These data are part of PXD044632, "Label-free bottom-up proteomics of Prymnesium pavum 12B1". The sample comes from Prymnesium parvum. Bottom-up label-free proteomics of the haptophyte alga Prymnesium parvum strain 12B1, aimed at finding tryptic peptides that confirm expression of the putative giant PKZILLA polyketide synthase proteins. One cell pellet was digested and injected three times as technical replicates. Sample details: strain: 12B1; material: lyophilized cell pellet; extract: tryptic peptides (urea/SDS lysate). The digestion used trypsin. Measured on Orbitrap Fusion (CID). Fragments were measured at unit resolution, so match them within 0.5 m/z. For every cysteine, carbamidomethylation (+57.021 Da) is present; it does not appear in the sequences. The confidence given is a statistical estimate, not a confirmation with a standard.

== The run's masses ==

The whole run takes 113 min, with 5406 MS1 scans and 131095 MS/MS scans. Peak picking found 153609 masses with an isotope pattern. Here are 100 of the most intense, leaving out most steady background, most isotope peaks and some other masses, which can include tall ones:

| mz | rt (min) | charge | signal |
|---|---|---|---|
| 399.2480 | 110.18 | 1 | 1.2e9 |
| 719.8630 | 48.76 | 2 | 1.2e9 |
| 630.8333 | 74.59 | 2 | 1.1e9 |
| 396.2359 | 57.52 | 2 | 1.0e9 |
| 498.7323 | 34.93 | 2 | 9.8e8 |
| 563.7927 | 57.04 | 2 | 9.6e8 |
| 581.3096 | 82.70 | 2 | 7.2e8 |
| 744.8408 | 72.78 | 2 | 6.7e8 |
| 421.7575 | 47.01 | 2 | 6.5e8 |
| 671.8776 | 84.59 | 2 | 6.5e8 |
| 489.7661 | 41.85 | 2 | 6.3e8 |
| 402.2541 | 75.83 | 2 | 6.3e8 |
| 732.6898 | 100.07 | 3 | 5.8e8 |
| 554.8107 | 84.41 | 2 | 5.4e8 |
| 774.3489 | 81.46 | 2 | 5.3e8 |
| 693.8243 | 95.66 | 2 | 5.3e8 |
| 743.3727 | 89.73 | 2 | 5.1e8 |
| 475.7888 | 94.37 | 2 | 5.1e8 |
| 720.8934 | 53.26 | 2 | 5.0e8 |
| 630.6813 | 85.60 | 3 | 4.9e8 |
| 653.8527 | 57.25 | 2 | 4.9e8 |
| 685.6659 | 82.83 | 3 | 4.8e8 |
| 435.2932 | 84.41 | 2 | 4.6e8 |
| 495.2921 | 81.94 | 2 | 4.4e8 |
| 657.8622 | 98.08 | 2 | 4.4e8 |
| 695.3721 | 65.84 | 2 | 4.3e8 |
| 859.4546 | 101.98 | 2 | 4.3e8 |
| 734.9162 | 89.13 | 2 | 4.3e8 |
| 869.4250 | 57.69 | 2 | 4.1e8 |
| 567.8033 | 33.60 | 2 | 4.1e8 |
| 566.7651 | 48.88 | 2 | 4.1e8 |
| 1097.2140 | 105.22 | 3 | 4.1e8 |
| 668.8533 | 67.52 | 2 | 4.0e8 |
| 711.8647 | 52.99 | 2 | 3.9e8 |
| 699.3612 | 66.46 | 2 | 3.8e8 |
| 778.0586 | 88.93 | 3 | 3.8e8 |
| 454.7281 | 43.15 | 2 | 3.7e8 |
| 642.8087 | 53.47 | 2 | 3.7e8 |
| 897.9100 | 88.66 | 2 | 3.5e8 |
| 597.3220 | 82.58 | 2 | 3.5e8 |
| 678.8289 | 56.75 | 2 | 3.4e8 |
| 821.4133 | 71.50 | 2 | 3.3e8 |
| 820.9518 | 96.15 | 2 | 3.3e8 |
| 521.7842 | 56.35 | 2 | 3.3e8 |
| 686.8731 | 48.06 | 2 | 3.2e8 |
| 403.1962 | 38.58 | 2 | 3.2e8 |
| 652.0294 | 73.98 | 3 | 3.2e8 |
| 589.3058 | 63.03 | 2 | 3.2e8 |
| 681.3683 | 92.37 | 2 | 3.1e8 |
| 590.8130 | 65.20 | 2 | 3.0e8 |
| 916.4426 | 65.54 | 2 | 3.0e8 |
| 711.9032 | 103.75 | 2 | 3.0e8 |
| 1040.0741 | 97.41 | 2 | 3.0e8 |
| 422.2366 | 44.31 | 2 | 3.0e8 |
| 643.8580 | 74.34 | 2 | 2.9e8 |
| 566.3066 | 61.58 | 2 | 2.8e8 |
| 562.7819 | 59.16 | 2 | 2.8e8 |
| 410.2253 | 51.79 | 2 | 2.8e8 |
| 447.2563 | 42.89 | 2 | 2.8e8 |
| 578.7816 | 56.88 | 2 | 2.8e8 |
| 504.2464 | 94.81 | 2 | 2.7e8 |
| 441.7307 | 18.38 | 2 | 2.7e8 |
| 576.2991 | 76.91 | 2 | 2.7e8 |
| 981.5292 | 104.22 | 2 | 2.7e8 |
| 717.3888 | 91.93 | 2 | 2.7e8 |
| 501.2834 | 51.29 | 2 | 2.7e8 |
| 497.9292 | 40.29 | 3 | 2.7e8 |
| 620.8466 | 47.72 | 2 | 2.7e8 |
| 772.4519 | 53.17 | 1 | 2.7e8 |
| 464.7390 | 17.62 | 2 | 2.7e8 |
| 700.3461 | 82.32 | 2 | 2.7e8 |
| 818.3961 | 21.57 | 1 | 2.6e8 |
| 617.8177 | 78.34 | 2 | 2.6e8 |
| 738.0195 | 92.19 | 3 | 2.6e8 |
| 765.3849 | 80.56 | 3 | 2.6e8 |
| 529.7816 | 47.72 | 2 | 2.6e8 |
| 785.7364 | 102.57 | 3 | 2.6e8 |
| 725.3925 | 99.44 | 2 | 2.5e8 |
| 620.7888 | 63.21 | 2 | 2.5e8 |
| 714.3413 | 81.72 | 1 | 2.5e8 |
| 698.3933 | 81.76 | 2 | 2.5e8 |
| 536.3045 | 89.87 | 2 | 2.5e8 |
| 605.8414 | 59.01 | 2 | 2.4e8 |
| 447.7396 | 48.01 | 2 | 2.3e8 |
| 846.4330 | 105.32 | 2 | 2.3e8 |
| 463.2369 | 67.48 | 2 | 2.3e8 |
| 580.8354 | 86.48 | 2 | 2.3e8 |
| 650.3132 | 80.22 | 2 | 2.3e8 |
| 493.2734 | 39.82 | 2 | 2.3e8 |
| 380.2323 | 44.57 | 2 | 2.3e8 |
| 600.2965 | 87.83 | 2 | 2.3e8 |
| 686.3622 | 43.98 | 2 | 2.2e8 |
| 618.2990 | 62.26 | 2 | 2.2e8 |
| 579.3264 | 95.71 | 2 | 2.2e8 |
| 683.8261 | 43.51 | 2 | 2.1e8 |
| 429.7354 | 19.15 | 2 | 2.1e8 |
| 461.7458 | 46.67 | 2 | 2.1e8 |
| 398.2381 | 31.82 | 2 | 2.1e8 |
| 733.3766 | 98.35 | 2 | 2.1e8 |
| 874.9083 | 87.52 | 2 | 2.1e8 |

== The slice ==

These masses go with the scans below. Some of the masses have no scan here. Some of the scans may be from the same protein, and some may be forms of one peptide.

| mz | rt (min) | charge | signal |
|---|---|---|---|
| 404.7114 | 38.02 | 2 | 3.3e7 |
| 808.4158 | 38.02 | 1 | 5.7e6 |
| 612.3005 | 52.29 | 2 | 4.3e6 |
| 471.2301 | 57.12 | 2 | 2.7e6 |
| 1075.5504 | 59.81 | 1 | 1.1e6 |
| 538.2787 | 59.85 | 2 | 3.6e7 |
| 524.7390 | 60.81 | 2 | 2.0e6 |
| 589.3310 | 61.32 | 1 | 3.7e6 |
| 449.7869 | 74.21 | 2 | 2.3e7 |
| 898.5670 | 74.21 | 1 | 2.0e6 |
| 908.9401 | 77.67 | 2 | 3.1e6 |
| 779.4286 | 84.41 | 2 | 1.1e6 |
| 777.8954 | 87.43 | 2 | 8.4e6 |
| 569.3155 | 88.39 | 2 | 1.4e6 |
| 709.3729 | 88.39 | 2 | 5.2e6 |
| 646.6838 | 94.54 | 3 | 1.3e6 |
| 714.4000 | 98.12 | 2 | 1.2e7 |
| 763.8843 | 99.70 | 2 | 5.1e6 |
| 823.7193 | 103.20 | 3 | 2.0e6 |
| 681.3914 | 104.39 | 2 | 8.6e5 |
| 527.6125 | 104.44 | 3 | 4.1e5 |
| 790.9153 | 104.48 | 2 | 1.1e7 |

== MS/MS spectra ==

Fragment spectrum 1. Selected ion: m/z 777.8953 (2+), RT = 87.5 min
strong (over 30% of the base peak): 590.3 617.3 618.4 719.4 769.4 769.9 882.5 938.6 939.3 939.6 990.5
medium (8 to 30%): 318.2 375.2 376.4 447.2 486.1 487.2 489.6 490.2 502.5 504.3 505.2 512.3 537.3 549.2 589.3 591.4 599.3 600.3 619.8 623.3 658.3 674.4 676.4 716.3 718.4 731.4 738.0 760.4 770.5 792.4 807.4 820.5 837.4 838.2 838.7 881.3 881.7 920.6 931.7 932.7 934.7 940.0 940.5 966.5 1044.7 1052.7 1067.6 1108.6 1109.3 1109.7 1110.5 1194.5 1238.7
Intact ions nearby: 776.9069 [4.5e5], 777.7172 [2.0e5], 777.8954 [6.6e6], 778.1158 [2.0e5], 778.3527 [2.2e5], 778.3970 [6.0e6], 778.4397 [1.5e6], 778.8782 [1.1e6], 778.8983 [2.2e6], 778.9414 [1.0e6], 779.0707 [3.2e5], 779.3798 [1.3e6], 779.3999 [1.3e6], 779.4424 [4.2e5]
Best hit: GFIEGLGYQTNSLR 0.99
Peak annotations: y8 at 938.6; b6 at 617.3; y5 at 590.3; y6 at 718.4; b8 at 837.4; a6 at 589.3; y10 at 1108.6; y3 at 375.2; y7 at 881.3; b4 at 447.2; b7 at 674.4; b5 at 504.3; b3 at 318.2; b6-H2O at 599.3

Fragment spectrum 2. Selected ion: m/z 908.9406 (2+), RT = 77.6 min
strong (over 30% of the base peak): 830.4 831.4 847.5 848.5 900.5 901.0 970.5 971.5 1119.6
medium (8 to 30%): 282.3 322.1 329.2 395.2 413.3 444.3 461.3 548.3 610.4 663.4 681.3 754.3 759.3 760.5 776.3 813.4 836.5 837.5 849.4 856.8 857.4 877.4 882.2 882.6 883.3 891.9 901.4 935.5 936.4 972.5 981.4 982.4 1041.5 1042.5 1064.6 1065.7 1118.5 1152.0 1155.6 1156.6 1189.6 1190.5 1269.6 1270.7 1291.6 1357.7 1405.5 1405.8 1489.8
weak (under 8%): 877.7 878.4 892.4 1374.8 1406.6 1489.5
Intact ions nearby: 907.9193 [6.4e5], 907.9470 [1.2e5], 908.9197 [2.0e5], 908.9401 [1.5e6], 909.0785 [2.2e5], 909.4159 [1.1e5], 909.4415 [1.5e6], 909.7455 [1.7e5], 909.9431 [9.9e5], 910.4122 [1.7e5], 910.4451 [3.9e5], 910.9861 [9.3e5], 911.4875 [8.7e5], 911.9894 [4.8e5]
Best hit: SYALLNNAPGSDAVDGPR 0.90
Peak annotations: y10 at 970.5; b8-NH3 at 830.4; b8 at 847.5; y3 at 329.2; y11 at 1041.5; b7-NH3 at 759.3; y4 at 444.3; b7 at 776.3; b3 at 322.1; y13 at 1269.6; y12 at 1155.6; b5 at 548.3; b7-NH3 isotope at 760.5

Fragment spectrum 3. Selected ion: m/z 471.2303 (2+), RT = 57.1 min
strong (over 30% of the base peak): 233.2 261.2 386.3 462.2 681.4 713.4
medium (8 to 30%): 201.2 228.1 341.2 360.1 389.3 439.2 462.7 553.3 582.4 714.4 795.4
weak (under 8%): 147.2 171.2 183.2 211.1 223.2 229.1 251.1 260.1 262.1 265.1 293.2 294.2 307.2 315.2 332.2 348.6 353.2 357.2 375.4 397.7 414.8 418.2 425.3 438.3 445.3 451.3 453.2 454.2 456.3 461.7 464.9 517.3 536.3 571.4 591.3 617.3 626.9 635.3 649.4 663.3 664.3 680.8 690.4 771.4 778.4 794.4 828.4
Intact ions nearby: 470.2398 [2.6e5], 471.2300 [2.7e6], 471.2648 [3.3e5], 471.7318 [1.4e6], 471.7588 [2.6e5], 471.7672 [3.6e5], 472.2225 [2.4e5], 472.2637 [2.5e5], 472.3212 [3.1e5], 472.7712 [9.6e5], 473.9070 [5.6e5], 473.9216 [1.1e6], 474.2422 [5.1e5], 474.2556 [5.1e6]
Best hit: FLQQMM(+15.99)K 0.75; else FLQQM(+15.99)MK 0.20
The doubt is over which residue is modified.
Peak annotations (top candidate): y5 at 681.4; a2 at 233.2; prec-H2O++ at 462.2; b2 at 261.2; y4 at 553.3; y5++ at 341.2; b3 at 389.3; b6 at 795.4; y5-NH3 at 664.3; y3 at 425.3; y6 at 794.4; y1 at 147.2; y4-NH3 at 536.3; b6-NH3 at 778.4; y2 at 294.2; b4 at 517.3

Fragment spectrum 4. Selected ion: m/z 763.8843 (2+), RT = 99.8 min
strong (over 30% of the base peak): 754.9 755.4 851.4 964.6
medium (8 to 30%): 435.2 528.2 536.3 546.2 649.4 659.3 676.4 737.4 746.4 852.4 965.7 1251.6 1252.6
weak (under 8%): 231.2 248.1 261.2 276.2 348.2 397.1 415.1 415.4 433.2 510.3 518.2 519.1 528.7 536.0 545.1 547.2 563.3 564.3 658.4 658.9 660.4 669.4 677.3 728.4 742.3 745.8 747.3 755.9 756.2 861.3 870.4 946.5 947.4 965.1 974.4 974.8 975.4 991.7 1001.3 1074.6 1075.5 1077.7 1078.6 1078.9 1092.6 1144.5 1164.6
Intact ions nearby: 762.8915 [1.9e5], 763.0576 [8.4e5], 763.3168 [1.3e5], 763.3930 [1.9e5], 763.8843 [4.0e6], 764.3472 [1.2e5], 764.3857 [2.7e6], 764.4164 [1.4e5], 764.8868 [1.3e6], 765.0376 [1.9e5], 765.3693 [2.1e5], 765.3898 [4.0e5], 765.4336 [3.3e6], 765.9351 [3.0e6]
Best hit: QFSSLLSDLTSSNK 0.99
Peak annotations: prec-H2O++ at 754.9; y8 at 851.4; y9 at 964.6; b5-NH3 at 546.2; b7-NH3 or y7-H2O at 746.4; y4 at 435.2; y8 isotope at 852.4; b6-NH3 at 659.3; y12 at 1251.6; y5 at 536.3; b6 at 676.4; y6 at 649.4; y12 isotope at 1252.6; b10-NH3 at 1075.5; y11 at 1164.6; y3 at 348.2; b5-NH3 isotope at 547.2; b5 at 563.3; b6-H2O at 658.4; y10 at 1077.7; b4-NH3 at 433.2; b2 at 276.2; b10 at 1092.6; b6-NH3 isotope at 660.4; y5-H2O at 518.2; y9-H2O at 946.5; y2 at 261.2; b6 isotope at 677.3; b10-H2O at 1074.6; y10 isotope at 1078.6; b5 isotope at 564.3

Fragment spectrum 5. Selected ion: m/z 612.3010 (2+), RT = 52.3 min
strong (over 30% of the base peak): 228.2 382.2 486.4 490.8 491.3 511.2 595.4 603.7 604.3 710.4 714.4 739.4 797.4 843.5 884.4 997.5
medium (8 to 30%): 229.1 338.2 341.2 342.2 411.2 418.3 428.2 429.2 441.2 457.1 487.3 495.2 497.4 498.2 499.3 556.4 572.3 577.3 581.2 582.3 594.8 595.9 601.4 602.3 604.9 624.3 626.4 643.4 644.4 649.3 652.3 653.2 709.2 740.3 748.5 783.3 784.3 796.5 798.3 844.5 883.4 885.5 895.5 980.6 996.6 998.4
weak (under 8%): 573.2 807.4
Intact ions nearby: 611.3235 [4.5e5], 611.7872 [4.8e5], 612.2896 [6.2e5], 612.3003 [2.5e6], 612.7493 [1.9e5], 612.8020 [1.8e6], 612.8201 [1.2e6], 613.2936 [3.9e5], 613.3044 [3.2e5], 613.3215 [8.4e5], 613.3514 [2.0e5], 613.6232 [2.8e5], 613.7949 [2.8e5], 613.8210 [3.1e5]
Best hit: INLSSGADQYR 0.99
Peak annotations: b2 at 228.2; b3 at 341.2; y8 at 883.4; y4 at 581.2; y7 at 796.5; y5 at 652.3; y6 at 709.2; b6 at 572.3; b5-H2O at 497.4; b7 at 643.4; y2 at 338.2; y9 at 996.6; b4 at 428.2; b4-NH3 at 411.2; b7-NH3 at 626.4

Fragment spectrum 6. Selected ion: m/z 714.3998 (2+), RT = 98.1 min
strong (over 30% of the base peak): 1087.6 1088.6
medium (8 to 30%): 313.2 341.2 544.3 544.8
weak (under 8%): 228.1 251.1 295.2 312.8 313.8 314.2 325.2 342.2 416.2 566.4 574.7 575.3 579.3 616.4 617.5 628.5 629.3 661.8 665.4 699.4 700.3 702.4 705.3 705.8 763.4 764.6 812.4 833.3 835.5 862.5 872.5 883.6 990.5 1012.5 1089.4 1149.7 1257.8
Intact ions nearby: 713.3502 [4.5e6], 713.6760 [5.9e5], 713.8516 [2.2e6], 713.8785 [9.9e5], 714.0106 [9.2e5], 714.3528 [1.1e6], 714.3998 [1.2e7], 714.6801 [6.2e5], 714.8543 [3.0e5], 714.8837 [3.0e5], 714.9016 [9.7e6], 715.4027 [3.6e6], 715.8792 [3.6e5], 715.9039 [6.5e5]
Best hit: AVGIPQVFAEGALR 0.99
Peak annotations: y10 at 1087.6; y10 isotope at 1088.6; y10++ at 544.3; a4 at 313.2; b4 at 341.2; b3 at 228.1; y7 at 763.4; y6 at 616.4; b7 at 665.4; y12++ at 629.3; y8 at 862.5; prec-H2O++ at 705.3; y4 at 416.2; y6 isotope at 617.5

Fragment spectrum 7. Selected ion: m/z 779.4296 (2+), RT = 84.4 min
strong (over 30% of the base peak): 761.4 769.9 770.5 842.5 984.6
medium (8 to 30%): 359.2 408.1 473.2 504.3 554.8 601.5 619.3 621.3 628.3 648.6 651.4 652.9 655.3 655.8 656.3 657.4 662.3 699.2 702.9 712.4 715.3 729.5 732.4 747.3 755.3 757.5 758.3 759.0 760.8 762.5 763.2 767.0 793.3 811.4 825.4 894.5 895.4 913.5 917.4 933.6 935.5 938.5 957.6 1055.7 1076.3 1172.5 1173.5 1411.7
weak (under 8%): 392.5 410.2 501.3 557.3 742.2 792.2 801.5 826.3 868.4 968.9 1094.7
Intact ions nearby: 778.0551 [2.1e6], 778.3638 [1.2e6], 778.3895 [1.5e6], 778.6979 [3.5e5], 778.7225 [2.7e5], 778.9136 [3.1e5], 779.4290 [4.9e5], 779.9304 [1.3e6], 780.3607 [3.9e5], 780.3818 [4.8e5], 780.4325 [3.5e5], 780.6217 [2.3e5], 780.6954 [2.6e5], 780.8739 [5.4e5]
Best hit: QSSSLAAALQQNVIK 0.99
Peak annotations: prec-H2O++ at 770.5; y7 at 842.5; y9 at 984.6; y6 at 729.5; y8 at 913.5; y10 at 1055.7; y6-NH3 at 712.4; y5 at 601.5; b14 at 1411.7; y4 at 473.2; b7-NH3 or y12++ at 628.3; y3 at 359.2; b10 at 957.6; b9-H2O at 811.4; b6-NH3 at 557.3; a9 at 801.5

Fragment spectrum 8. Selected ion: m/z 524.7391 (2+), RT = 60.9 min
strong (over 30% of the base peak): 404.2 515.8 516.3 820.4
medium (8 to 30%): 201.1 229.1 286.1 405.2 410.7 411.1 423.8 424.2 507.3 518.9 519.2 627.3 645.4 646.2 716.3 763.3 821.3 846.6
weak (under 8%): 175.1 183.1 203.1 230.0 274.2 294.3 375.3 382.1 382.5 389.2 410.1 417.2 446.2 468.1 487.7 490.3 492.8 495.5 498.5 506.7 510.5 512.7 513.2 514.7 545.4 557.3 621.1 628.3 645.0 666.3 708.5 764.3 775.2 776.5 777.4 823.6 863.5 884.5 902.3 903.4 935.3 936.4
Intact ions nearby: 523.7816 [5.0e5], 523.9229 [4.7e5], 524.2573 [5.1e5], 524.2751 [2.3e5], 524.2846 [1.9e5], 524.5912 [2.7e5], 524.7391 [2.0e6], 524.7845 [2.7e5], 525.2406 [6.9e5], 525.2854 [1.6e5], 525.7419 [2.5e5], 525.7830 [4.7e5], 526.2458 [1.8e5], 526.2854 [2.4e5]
Best hit: LDGPFDPCK 0.99
Peak annotations: prec-H2O++ at 515.8; y3 at 404.2; y7 at 820.4; b2 at 229.1; y7++ at 410.7; b6 at 645.4; y4 at 519.2; y3 isotope at 405.2; b6-H2O at 627.3; b3 at 286.1; y6 at 763.3; a2 at 201.1; b6 isotope at 646.2; y8 at 935.3; b8 at 902.3; b6-H2O isotope at 628.3; y8 isotope at 936.4; y5 at 666.3; b8 isotope at 903.4; y6 isotope at 764.3

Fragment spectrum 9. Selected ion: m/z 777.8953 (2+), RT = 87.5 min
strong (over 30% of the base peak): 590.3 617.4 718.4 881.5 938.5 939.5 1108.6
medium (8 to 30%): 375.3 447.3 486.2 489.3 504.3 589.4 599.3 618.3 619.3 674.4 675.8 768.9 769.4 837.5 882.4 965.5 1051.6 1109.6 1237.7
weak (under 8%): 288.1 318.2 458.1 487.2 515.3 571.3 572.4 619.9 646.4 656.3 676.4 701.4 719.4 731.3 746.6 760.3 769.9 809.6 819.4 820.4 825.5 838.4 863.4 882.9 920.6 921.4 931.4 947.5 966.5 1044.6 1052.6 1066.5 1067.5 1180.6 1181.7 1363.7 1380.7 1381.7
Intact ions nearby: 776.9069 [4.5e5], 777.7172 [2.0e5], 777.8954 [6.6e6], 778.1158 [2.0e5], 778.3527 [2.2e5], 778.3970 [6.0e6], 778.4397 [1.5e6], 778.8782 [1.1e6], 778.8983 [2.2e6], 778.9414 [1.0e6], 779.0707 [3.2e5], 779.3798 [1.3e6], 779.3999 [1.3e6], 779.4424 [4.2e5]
The same precursor as scan 1 and at about the same time. Shared peaks include that scan's b7, b8, y3, y5, y6, y7, y8 and y10.
Best hit: GFIEGLGYQTNSLR 0.99
Peak annotations: y8 at 938.5; b6 at 617.4; y10 at 1108.6; y5 at 590.3; y6 at 718.4; y7 at 881.5; y8 isotope at 939.5; b8 at 837.5; y4 at 489.3; b6 isotope at 618.3; prec-H2O++ at 768.9; b9 at 965.5; b7 at 674.4; y11 at 1237.7; y10 isotope at 1109.6; y12++ at 675.8; a6 at 589.4; y9 at 1051.6; b5-H2O at 486.2; y3 at 375.3; b6-H2O at 599.3; b4 at 447.3; y7 isotope at 882.4; b5 at 504.3; y6 isotope at 719.4; b11 at 1180.6; b10 at 1066.5; b13 at 1380.7; b3 at 318.2; b9 isotope at 966.5; b8-H2O at 819.4; b8 isotope at 838.4; y9 isotope at 1052.6; b11 isotope at 1181.7; y8-H2O at 920.6; y5-H2O at 572.4; b13 isotope at 1381.7; y2 at 288.1; b8-H2O isotope at 820.4; y7-H2O at 863.4; b13-NH3 at 1363.7; y6-NH3 at 701.4; a7 at 646.4; b9-H2O at 947.5; b10 isotope at 1067.5

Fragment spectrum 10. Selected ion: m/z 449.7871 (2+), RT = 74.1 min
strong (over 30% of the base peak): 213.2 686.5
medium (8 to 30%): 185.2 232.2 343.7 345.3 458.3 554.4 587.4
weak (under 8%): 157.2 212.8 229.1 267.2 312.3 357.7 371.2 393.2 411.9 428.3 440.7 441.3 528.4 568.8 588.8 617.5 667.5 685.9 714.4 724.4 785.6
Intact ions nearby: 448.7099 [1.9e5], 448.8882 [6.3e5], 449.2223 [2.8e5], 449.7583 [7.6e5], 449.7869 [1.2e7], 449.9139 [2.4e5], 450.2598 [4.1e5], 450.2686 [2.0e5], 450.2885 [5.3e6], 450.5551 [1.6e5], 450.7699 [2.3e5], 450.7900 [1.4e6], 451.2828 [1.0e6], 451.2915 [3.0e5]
Best hit: IVVELIGR 0.99
Peak annotations: y6 at 686.5; b2 at 213.2; a2 at 185.2; y5 at 587.4; y3 at 345.3; y4 at 458.3; y2 at 232.2; y6++ at 343.7; b5 at 554.4; b3 at 312.3; b6 at 667.5; y7 at 785.6; prec-H2O++ at 440.7

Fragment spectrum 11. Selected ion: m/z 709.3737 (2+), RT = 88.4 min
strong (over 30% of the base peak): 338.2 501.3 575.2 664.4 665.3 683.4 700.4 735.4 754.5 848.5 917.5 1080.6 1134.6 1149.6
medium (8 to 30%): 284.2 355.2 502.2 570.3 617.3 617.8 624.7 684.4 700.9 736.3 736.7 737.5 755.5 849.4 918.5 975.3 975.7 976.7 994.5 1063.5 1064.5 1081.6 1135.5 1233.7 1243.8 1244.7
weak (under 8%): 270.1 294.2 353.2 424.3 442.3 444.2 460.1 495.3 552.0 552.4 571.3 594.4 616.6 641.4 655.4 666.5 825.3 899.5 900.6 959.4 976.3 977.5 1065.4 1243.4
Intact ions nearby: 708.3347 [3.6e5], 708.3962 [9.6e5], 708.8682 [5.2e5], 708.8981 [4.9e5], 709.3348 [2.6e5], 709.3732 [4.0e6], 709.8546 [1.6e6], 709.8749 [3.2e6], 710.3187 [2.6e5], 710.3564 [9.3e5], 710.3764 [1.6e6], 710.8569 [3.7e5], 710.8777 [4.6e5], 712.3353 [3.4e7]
Best hit: ALVASQLAYYYR 0.99
Peak annotations: y4 at 664.4; y3 at 501.3; b8 at 754.5; y5 at 735.4; b7 at 683.4; y2 at 338.2; b9 at 917.5; y4 isotope at 665.3; y9 at 1134.6; y6 at 848.5; prec-H2O++ at 700.4; b10 at 1080.6; y8 at 1063.5; b9 isotope at 918.5; y5 isotope at 736.3; y10++ at 617.3; b10 isotope at 1081.6; y6 isotope at 849.4; b6 at 570.3; y8 isotope at 1064.5; b8 isotope at 755.5; y3 isotope at 502.2; b3 at 284.2; y9 isotope at 1135.5; b4 at 355.2; b7 isotope at 684.4; y10 at 1233.7; b5 at 442.3; a7 at 655.4; b9-H2O at 899.5; b6-H2O at 552.4; b5-H2O at 424.3; b6 isotope at 571.3

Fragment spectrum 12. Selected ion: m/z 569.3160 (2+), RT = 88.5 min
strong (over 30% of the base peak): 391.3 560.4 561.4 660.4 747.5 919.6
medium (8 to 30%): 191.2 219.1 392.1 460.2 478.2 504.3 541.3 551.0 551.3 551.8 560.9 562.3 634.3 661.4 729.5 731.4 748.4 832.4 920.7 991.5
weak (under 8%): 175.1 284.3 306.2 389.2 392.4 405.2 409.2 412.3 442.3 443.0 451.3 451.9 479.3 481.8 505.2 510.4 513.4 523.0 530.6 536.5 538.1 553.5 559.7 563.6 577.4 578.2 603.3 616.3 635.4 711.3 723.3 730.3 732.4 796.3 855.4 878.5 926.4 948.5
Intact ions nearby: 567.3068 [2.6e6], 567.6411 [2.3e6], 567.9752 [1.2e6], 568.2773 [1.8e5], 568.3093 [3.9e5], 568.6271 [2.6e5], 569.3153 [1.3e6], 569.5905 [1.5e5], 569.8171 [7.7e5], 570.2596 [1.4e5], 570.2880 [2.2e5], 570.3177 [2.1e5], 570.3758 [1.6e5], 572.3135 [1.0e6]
Best hit: AFSTAVGLPFK 0.99
Peak annotations: prec-H2O++ at 560.4; y3 at 391.3; y5 at 561.4; b8 at 747.5; y9 at 919.6; y6 at 660.4; b5 at 478.2; y4 at 504.3; y5 isotope at 562.3; y6 isotope at 661.4; b7 at 634.3; y9 isotope at 920.7; a2 at 191.2; b8 isotope at 748.4; b5-H2O or y9++ at 460.2; y8 at 832.4; b10 at 991.5; b2 at 219.1; b8-H2O at 729.5; y3 isotope at 392.1; y7 at 731.4; b5 isotope at 479.3; b3 at 306.2; y4 isotope at 505.2; b4-H2O at 389.2; b8-H2O isotope at 730.3; b7-H2O at 616.3; b6 at 577.4; b7 isotope at 635.4

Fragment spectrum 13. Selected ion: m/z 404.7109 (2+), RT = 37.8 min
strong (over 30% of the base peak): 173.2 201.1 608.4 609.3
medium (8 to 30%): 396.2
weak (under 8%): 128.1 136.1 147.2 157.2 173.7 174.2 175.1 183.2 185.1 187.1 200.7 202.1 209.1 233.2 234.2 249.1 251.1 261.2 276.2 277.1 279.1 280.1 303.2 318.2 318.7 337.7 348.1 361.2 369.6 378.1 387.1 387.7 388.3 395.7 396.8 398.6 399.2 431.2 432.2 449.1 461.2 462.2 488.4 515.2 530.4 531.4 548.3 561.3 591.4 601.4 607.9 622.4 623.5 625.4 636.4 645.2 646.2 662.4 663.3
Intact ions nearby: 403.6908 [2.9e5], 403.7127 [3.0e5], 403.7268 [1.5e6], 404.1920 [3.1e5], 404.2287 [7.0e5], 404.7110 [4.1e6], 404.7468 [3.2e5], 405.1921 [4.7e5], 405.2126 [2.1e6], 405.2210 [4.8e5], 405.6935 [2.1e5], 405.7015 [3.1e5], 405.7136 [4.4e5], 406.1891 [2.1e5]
Best hit: SIFNAEK 0.85
Peak annotations: y5 at 608.4; a2 at 173.2; b2 at 201.1; y4 at 461.2; b3 at 348.1

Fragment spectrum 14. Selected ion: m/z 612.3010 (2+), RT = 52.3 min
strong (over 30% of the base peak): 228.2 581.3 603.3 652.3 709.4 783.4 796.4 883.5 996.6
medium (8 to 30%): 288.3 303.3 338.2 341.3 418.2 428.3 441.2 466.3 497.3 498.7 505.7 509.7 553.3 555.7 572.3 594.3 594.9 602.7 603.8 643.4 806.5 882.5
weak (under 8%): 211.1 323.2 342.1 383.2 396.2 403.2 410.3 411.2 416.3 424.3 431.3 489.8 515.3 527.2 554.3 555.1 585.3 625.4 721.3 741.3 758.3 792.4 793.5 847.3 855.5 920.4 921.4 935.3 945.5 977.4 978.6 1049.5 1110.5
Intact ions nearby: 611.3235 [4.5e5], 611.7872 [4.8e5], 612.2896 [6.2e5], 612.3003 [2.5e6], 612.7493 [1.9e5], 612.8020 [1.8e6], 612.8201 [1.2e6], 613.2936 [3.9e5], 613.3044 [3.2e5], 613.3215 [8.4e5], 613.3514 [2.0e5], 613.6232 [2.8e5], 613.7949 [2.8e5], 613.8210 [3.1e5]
Same precursor as scan 5 and at about the same time. Shared peaks include scan 5's b7, y2, y4, y5, y6, y7, y8 and y9.
Best hit: INLSSGADQYR 0.99
Peak annotations: y8 at 883.5; prec-H2O++ at 603.3; y9 at 996.6; y7 at 796.4; b2 at 228.2; y6 at 709.4; y4 at 581.3; y5 at 652.3; b3 at 341.3; b7 at 643.4; b4 at 428.3; y9++ at 498.7; b6 at 572.3; y2 at 338.2; y3 at 466.3; b5-H2O at 497.3; y10++ at 555.7; b8 at 758.3; b4-NH3 at 411.2; b10 at 1049.5; b8-NH3 at 741.3; b5 at 515.3; y10 at 1110.5; b4-H2O at 410.3; y9-H2O at 978.6; b7-H2O at 625.4; b3-H2O at 323.2; b2-NH3 at 211.1

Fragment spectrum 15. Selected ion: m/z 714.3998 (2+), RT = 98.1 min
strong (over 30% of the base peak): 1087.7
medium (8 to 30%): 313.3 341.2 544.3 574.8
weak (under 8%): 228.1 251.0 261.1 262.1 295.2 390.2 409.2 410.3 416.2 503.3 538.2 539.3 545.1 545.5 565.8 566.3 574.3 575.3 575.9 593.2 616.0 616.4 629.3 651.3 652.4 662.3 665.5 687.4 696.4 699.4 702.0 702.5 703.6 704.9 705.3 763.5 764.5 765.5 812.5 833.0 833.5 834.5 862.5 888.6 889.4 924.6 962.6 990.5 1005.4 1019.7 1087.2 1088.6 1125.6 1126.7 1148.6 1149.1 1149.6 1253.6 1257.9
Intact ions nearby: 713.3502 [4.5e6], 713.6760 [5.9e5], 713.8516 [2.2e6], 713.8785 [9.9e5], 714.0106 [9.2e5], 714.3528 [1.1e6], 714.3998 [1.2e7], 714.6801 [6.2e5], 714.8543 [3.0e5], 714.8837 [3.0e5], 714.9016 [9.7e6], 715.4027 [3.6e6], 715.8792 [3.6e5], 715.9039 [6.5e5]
Same precursor as scan 6 and at about the same time. Recurring here: that scan's b7, y4, y6, y7, y8, y10, y10++ and y12++.
Best hit: AVGIPQVFAEGALR 0.99
Peak annotations: y10 at 1087.7; y10++ at 544.3; a4 at 313.3; b4 at 341.2; y7 at 763.5; b3 at 228.1; prec-H2O++ at 705.3; y6 at 616.4; y8 at 862.5; b7 at 665.5; y4 at 416.2; y12++ at 629.3; y10 isotope at 1088.6; y7 isotope at 764.5

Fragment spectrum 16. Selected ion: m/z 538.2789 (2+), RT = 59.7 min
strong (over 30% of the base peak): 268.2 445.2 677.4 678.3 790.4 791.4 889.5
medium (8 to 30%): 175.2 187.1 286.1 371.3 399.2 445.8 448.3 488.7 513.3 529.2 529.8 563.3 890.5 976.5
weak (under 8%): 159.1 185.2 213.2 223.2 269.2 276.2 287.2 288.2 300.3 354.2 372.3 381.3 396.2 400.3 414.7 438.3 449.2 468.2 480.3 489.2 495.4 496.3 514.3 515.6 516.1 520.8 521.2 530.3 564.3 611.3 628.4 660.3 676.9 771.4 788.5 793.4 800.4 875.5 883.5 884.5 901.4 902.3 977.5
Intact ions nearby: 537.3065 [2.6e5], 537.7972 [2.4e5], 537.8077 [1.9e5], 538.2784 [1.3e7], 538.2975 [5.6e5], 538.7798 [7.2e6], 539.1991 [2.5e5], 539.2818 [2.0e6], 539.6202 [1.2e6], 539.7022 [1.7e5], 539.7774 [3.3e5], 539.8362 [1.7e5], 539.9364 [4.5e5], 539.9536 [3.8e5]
Best hit: VSVLNDCLR 0.99
Peak annotations: y5 at 677.4; y6 at 790.4; b3-H2O at 268.2; y7++ at 445.2; y7 at 889.5; y6 isotope at 791.4; y5 isotope at 678.3; y4 at 563.3; b4 at 399.2; b3 at 286.1; y3 at 448.3; a4 at 371.3; prec-H2O++ at 529.2; y7 isotope at 890.5; y1 at 175.2; b2 at 187.1; y8 at 976.5; b5 at 513.3; y8++ at 488.7; y2 at 288.2; b4 isotope at 400.3; y4 isotope at 564.3; b6 at 628.4; b5-NH3 at 496.3; b6-NH3 at 611.3; y8 isotope at 977.5; b8 at 901.4; b5-H2O at 495.4; y3 isotope at 449.2; a2 at 159.1; b8-NH3 at 884.5; b4-H2O at 381.3; b8 isotope at 902.3; b8-H2O at 883.5; b5 isotope at 514.3; b7 at 788.5

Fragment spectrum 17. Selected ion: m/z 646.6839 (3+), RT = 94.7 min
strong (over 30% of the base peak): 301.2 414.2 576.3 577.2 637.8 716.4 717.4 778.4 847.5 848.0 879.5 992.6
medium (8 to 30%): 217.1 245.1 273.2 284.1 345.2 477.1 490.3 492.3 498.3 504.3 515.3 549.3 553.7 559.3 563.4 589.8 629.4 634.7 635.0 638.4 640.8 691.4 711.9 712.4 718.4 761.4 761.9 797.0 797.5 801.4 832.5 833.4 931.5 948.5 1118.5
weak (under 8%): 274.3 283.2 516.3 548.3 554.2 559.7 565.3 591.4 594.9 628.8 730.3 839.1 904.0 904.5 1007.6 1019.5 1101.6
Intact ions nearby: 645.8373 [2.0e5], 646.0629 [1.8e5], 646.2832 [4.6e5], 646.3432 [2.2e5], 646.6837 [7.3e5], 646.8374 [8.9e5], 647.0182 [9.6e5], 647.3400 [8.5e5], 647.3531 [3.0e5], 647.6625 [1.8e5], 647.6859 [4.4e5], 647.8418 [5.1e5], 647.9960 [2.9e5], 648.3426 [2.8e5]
Best hit: MLTAVLQHIVNTNDLQK 0.99
Peak annotations: y15++ at 847.5; y7 or b15++ at 832.5; prec-H2O+++ at 640.8; y12++ at 711.9; b2 at 245.1; b10++ at 553.7; a2 at 217.1; y8 at 931.5; y14++ at 797.0; b6 at 629.4; b5-H2O at 498.3; y13++ at 761.4; b9++ at 504.3; y16++ at 904.5; y10++ at 591.4; b9 at 1007.6; y15+++ at 565.3

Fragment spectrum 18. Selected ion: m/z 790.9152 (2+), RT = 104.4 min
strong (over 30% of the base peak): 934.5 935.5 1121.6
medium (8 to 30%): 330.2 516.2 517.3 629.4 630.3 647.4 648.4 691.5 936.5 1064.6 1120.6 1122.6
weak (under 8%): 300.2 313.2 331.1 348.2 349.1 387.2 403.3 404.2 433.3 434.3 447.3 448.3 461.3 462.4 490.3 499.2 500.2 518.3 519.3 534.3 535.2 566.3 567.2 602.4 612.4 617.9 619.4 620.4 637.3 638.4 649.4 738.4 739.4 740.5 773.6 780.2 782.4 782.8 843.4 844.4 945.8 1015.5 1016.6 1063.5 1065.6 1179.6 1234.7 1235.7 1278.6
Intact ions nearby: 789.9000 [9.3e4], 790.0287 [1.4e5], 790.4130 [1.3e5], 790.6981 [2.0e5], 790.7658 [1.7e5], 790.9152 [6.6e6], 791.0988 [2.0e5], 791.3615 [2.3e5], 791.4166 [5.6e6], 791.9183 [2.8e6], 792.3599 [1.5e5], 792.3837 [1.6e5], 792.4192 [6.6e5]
Best hit: LSFLGEPVTAYVER 0.99
Peak annotations: y8 at 934.5; y10 at 1120.6; b6 at 647.4; b6-H2O at 629.4; b3-H2O at 330.2; b4 at 461.3; y4 at 566.3; y9 at 1063.5; b3 at 348.2; y6 at 738.4; a4 at 433.3; y3 at 403.3; y4 isotope at 567.2; y5 at 637.3; b8 at 843.4; a5 at 490.3; b10 at 1015.5

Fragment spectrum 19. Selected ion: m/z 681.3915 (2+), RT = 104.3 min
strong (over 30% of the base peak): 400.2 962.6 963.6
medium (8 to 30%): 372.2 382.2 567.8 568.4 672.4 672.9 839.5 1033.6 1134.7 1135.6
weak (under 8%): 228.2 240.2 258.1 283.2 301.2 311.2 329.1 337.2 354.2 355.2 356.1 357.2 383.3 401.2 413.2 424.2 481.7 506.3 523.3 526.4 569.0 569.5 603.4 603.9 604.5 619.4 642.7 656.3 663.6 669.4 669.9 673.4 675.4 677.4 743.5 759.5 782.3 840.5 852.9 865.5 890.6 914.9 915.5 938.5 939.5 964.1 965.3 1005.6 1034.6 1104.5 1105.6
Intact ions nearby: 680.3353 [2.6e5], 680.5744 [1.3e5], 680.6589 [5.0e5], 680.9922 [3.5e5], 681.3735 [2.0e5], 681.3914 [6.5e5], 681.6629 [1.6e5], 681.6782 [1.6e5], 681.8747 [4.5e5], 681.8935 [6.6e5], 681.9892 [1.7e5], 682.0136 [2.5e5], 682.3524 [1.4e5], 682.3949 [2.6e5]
Best hit: GVTAAPPLFFITK 0.90
Peak annotations: y8 at 962.6; y8 isotope at 963.6; b5 at 400.2; b5-H2O at 382.2; prec-H2O++ at 672.4; y9 at 1033.6; a5 at 372.2; b5 isotope at 401.2; b4 at 329.1; y9 isotope at 1034.6; b4-H2O at 311.2; y10 at 1104.5; b3 at 258.1; b5-H2O isotope at 383.3; a4 at 301.2; b3-H2O at 240.2; y7 at 865.5; y10 isotope at 1105.6

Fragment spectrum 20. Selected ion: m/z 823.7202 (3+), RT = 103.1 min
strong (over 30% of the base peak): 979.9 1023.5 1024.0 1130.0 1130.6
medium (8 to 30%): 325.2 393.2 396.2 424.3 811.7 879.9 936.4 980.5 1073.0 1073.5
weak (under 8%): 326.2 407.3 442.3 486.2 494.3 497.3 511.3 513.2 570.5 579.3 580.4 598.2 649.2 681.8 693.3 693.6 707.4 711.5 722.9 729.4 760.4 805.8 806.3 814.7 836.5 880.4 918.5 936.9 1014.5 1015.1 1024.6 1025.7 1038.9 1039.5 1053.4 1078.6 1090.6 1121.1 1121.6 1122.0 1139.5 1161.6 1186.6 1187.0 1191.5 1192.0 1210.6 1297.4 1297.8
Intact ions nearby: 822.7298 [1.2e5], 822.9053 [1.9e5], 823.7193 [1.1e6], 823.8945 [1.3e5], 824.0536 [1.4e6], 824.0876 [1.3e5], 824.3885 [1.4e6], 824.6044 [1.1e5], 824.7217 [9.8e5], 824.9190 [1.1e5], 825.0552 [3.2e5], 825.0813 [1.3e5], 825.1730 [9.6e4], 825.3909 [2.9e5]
Best hit: PLNVSSISNLFSASDDDKADSMR 0.99
Peak annotations: y19++ at 1023.5; y21++ at 1130.0; y18++ at 979.9; y16++ at 879.9; b3 at 325.2; y20++ at 1073.0; b4 at 424.3; a4 at 396.2; y3 at 393.2; y17++ at 936.4; y22++ at 1186.6; b5 at 511.3; y15++ at 836.5; y10 at 1139.5; b5-NH3 at 494.3; y5 at 579.3; y13++ at 722.9; y6 at 707.4; b4-NH3 at 407.3; b7 at 711.5; y12++ at 649.2; y11 at 1210.6

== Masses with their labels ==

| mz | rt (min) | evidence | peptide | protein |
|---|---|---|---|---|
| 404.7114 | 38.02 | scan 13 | SIFNAEK | 40S ribosomal protein S15a (A0AB34JB22) |
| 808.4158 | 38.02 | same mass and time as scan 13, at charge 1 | SIFNAEK | 40S ribosomal protein S15a (A0AB34JB22) |
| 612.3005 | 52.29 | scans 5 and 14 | INLSSGADQYR | BRK domain-containing protein (A0AB34IFQ7) |
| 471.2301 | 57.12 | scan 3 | FLQQMM(+15.99)K (site uncertain) | 40S ribosomal protein S15a (A0AB34JB22) |
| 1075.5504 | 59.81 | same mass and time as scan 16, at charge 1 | VSVLNDCLR | 40S ribosomal protein S15a (A0AB34JB22) |
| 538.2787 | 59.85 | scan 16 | VSVLNDCLR | 40S ribosomal protein S15a (A0AB34JB22) |
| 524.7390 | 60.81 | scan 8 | LDGPFDPCK | BRK domain-containing protein (A0AB34IFQ7) |
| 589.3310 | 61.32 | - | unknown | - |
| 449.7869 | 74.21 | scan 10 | IVVELIGR | 40S ribosomal protein S15a (A0AB34JB22) |
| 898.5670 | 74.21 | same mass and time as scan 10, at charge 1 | IVVELIGR | 40S ribosomal protein S15a (A0AB34JB22) |
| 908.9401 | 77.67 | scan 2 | SYALLNNAPGSDAVDGPR | CASTOR/POLLUX/SYM8 ion channel conserved domain-containing protein (A0AB34J2Q7) |
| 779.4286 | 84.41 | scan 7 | QSSSLAAALQQNVIK | CASTOR/POLLUX/SYM8 ion channel conserved domain-containing protein (A0AB34J2Q7) |
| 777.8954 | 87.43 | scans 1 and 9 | GFIEGLGYQTNSLR | BRK domain-containing protein (A0AB34IFQ7) |
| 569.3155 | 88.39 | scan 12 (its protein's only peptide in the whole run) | AFSTAVGLPFK | EamA domain-containing protein (A0AB34IDA9) (rests on one peptide) |
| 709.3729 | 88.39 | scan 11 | ALVASQLAYYYR | BRK domain-containing protein (A0AB34IFQ7) |
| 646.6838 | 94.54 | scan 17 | MLTAVLQHIVNTNDLQK | BRK domain-containing protein (A0AB34IFQ7) |
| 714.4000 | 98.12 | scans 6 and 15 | AVGIPQVFAEGALR | BRK domain-containing protein (A0AB34IFQ7) |
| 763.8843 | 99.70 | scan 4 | QFSSLLSDLTSSNK | BRK domain-containing protein (A0AB34IFQ7) |
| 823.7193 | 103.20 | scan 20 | PLNVSSISNLFSASDDDKADSMR | BRK domain-containing protein (A0AB34IFQ7) |
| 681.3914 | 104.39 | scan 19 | GVTAAPPLFFITK | Nuclear pore protein (A0AB34J3A4) |
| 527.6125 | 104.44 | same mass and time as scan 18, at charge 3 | LSFLGEPVTAYVER | BRK domain-containing protein (A0AB34IFQ7) |
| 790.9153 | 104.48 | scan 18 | LSFLGEPVTAYVER | BRK domain-containing protein (A0AB34IFQ7) |

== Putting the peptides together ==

- Scans 1, 4, 5, 6, 8, 9, 11, 14, 15, 17, 18 and 20: 9 peptides of BRK domain-containing protein (AB1Y20_013409, A0AB34IFQ7). These scans cover residues 1161-1174, 1181-1197, 1207-1220, 1226-1234, 1285-1307, 1377-1388, 1396-1420 and 1501-1514 of its 1529 residues.
- Scans 2 and 7: 2 peptides of CASTOR/POLLUX/SYM8 ion channel conserved domain-containing protein (AB1Y20_005779, A0AB34J2Q7). These scans cover residues 116-133 and 285-299 of its 709 residues.
- Scans 3, 10, 13 and 16: 4 peptides of 40S ribosomal protein S15a (AB1Y20_003160, A0AB34JB22). These scans cover residues 4-19, 37-43 and 61-68 of its 130 residues.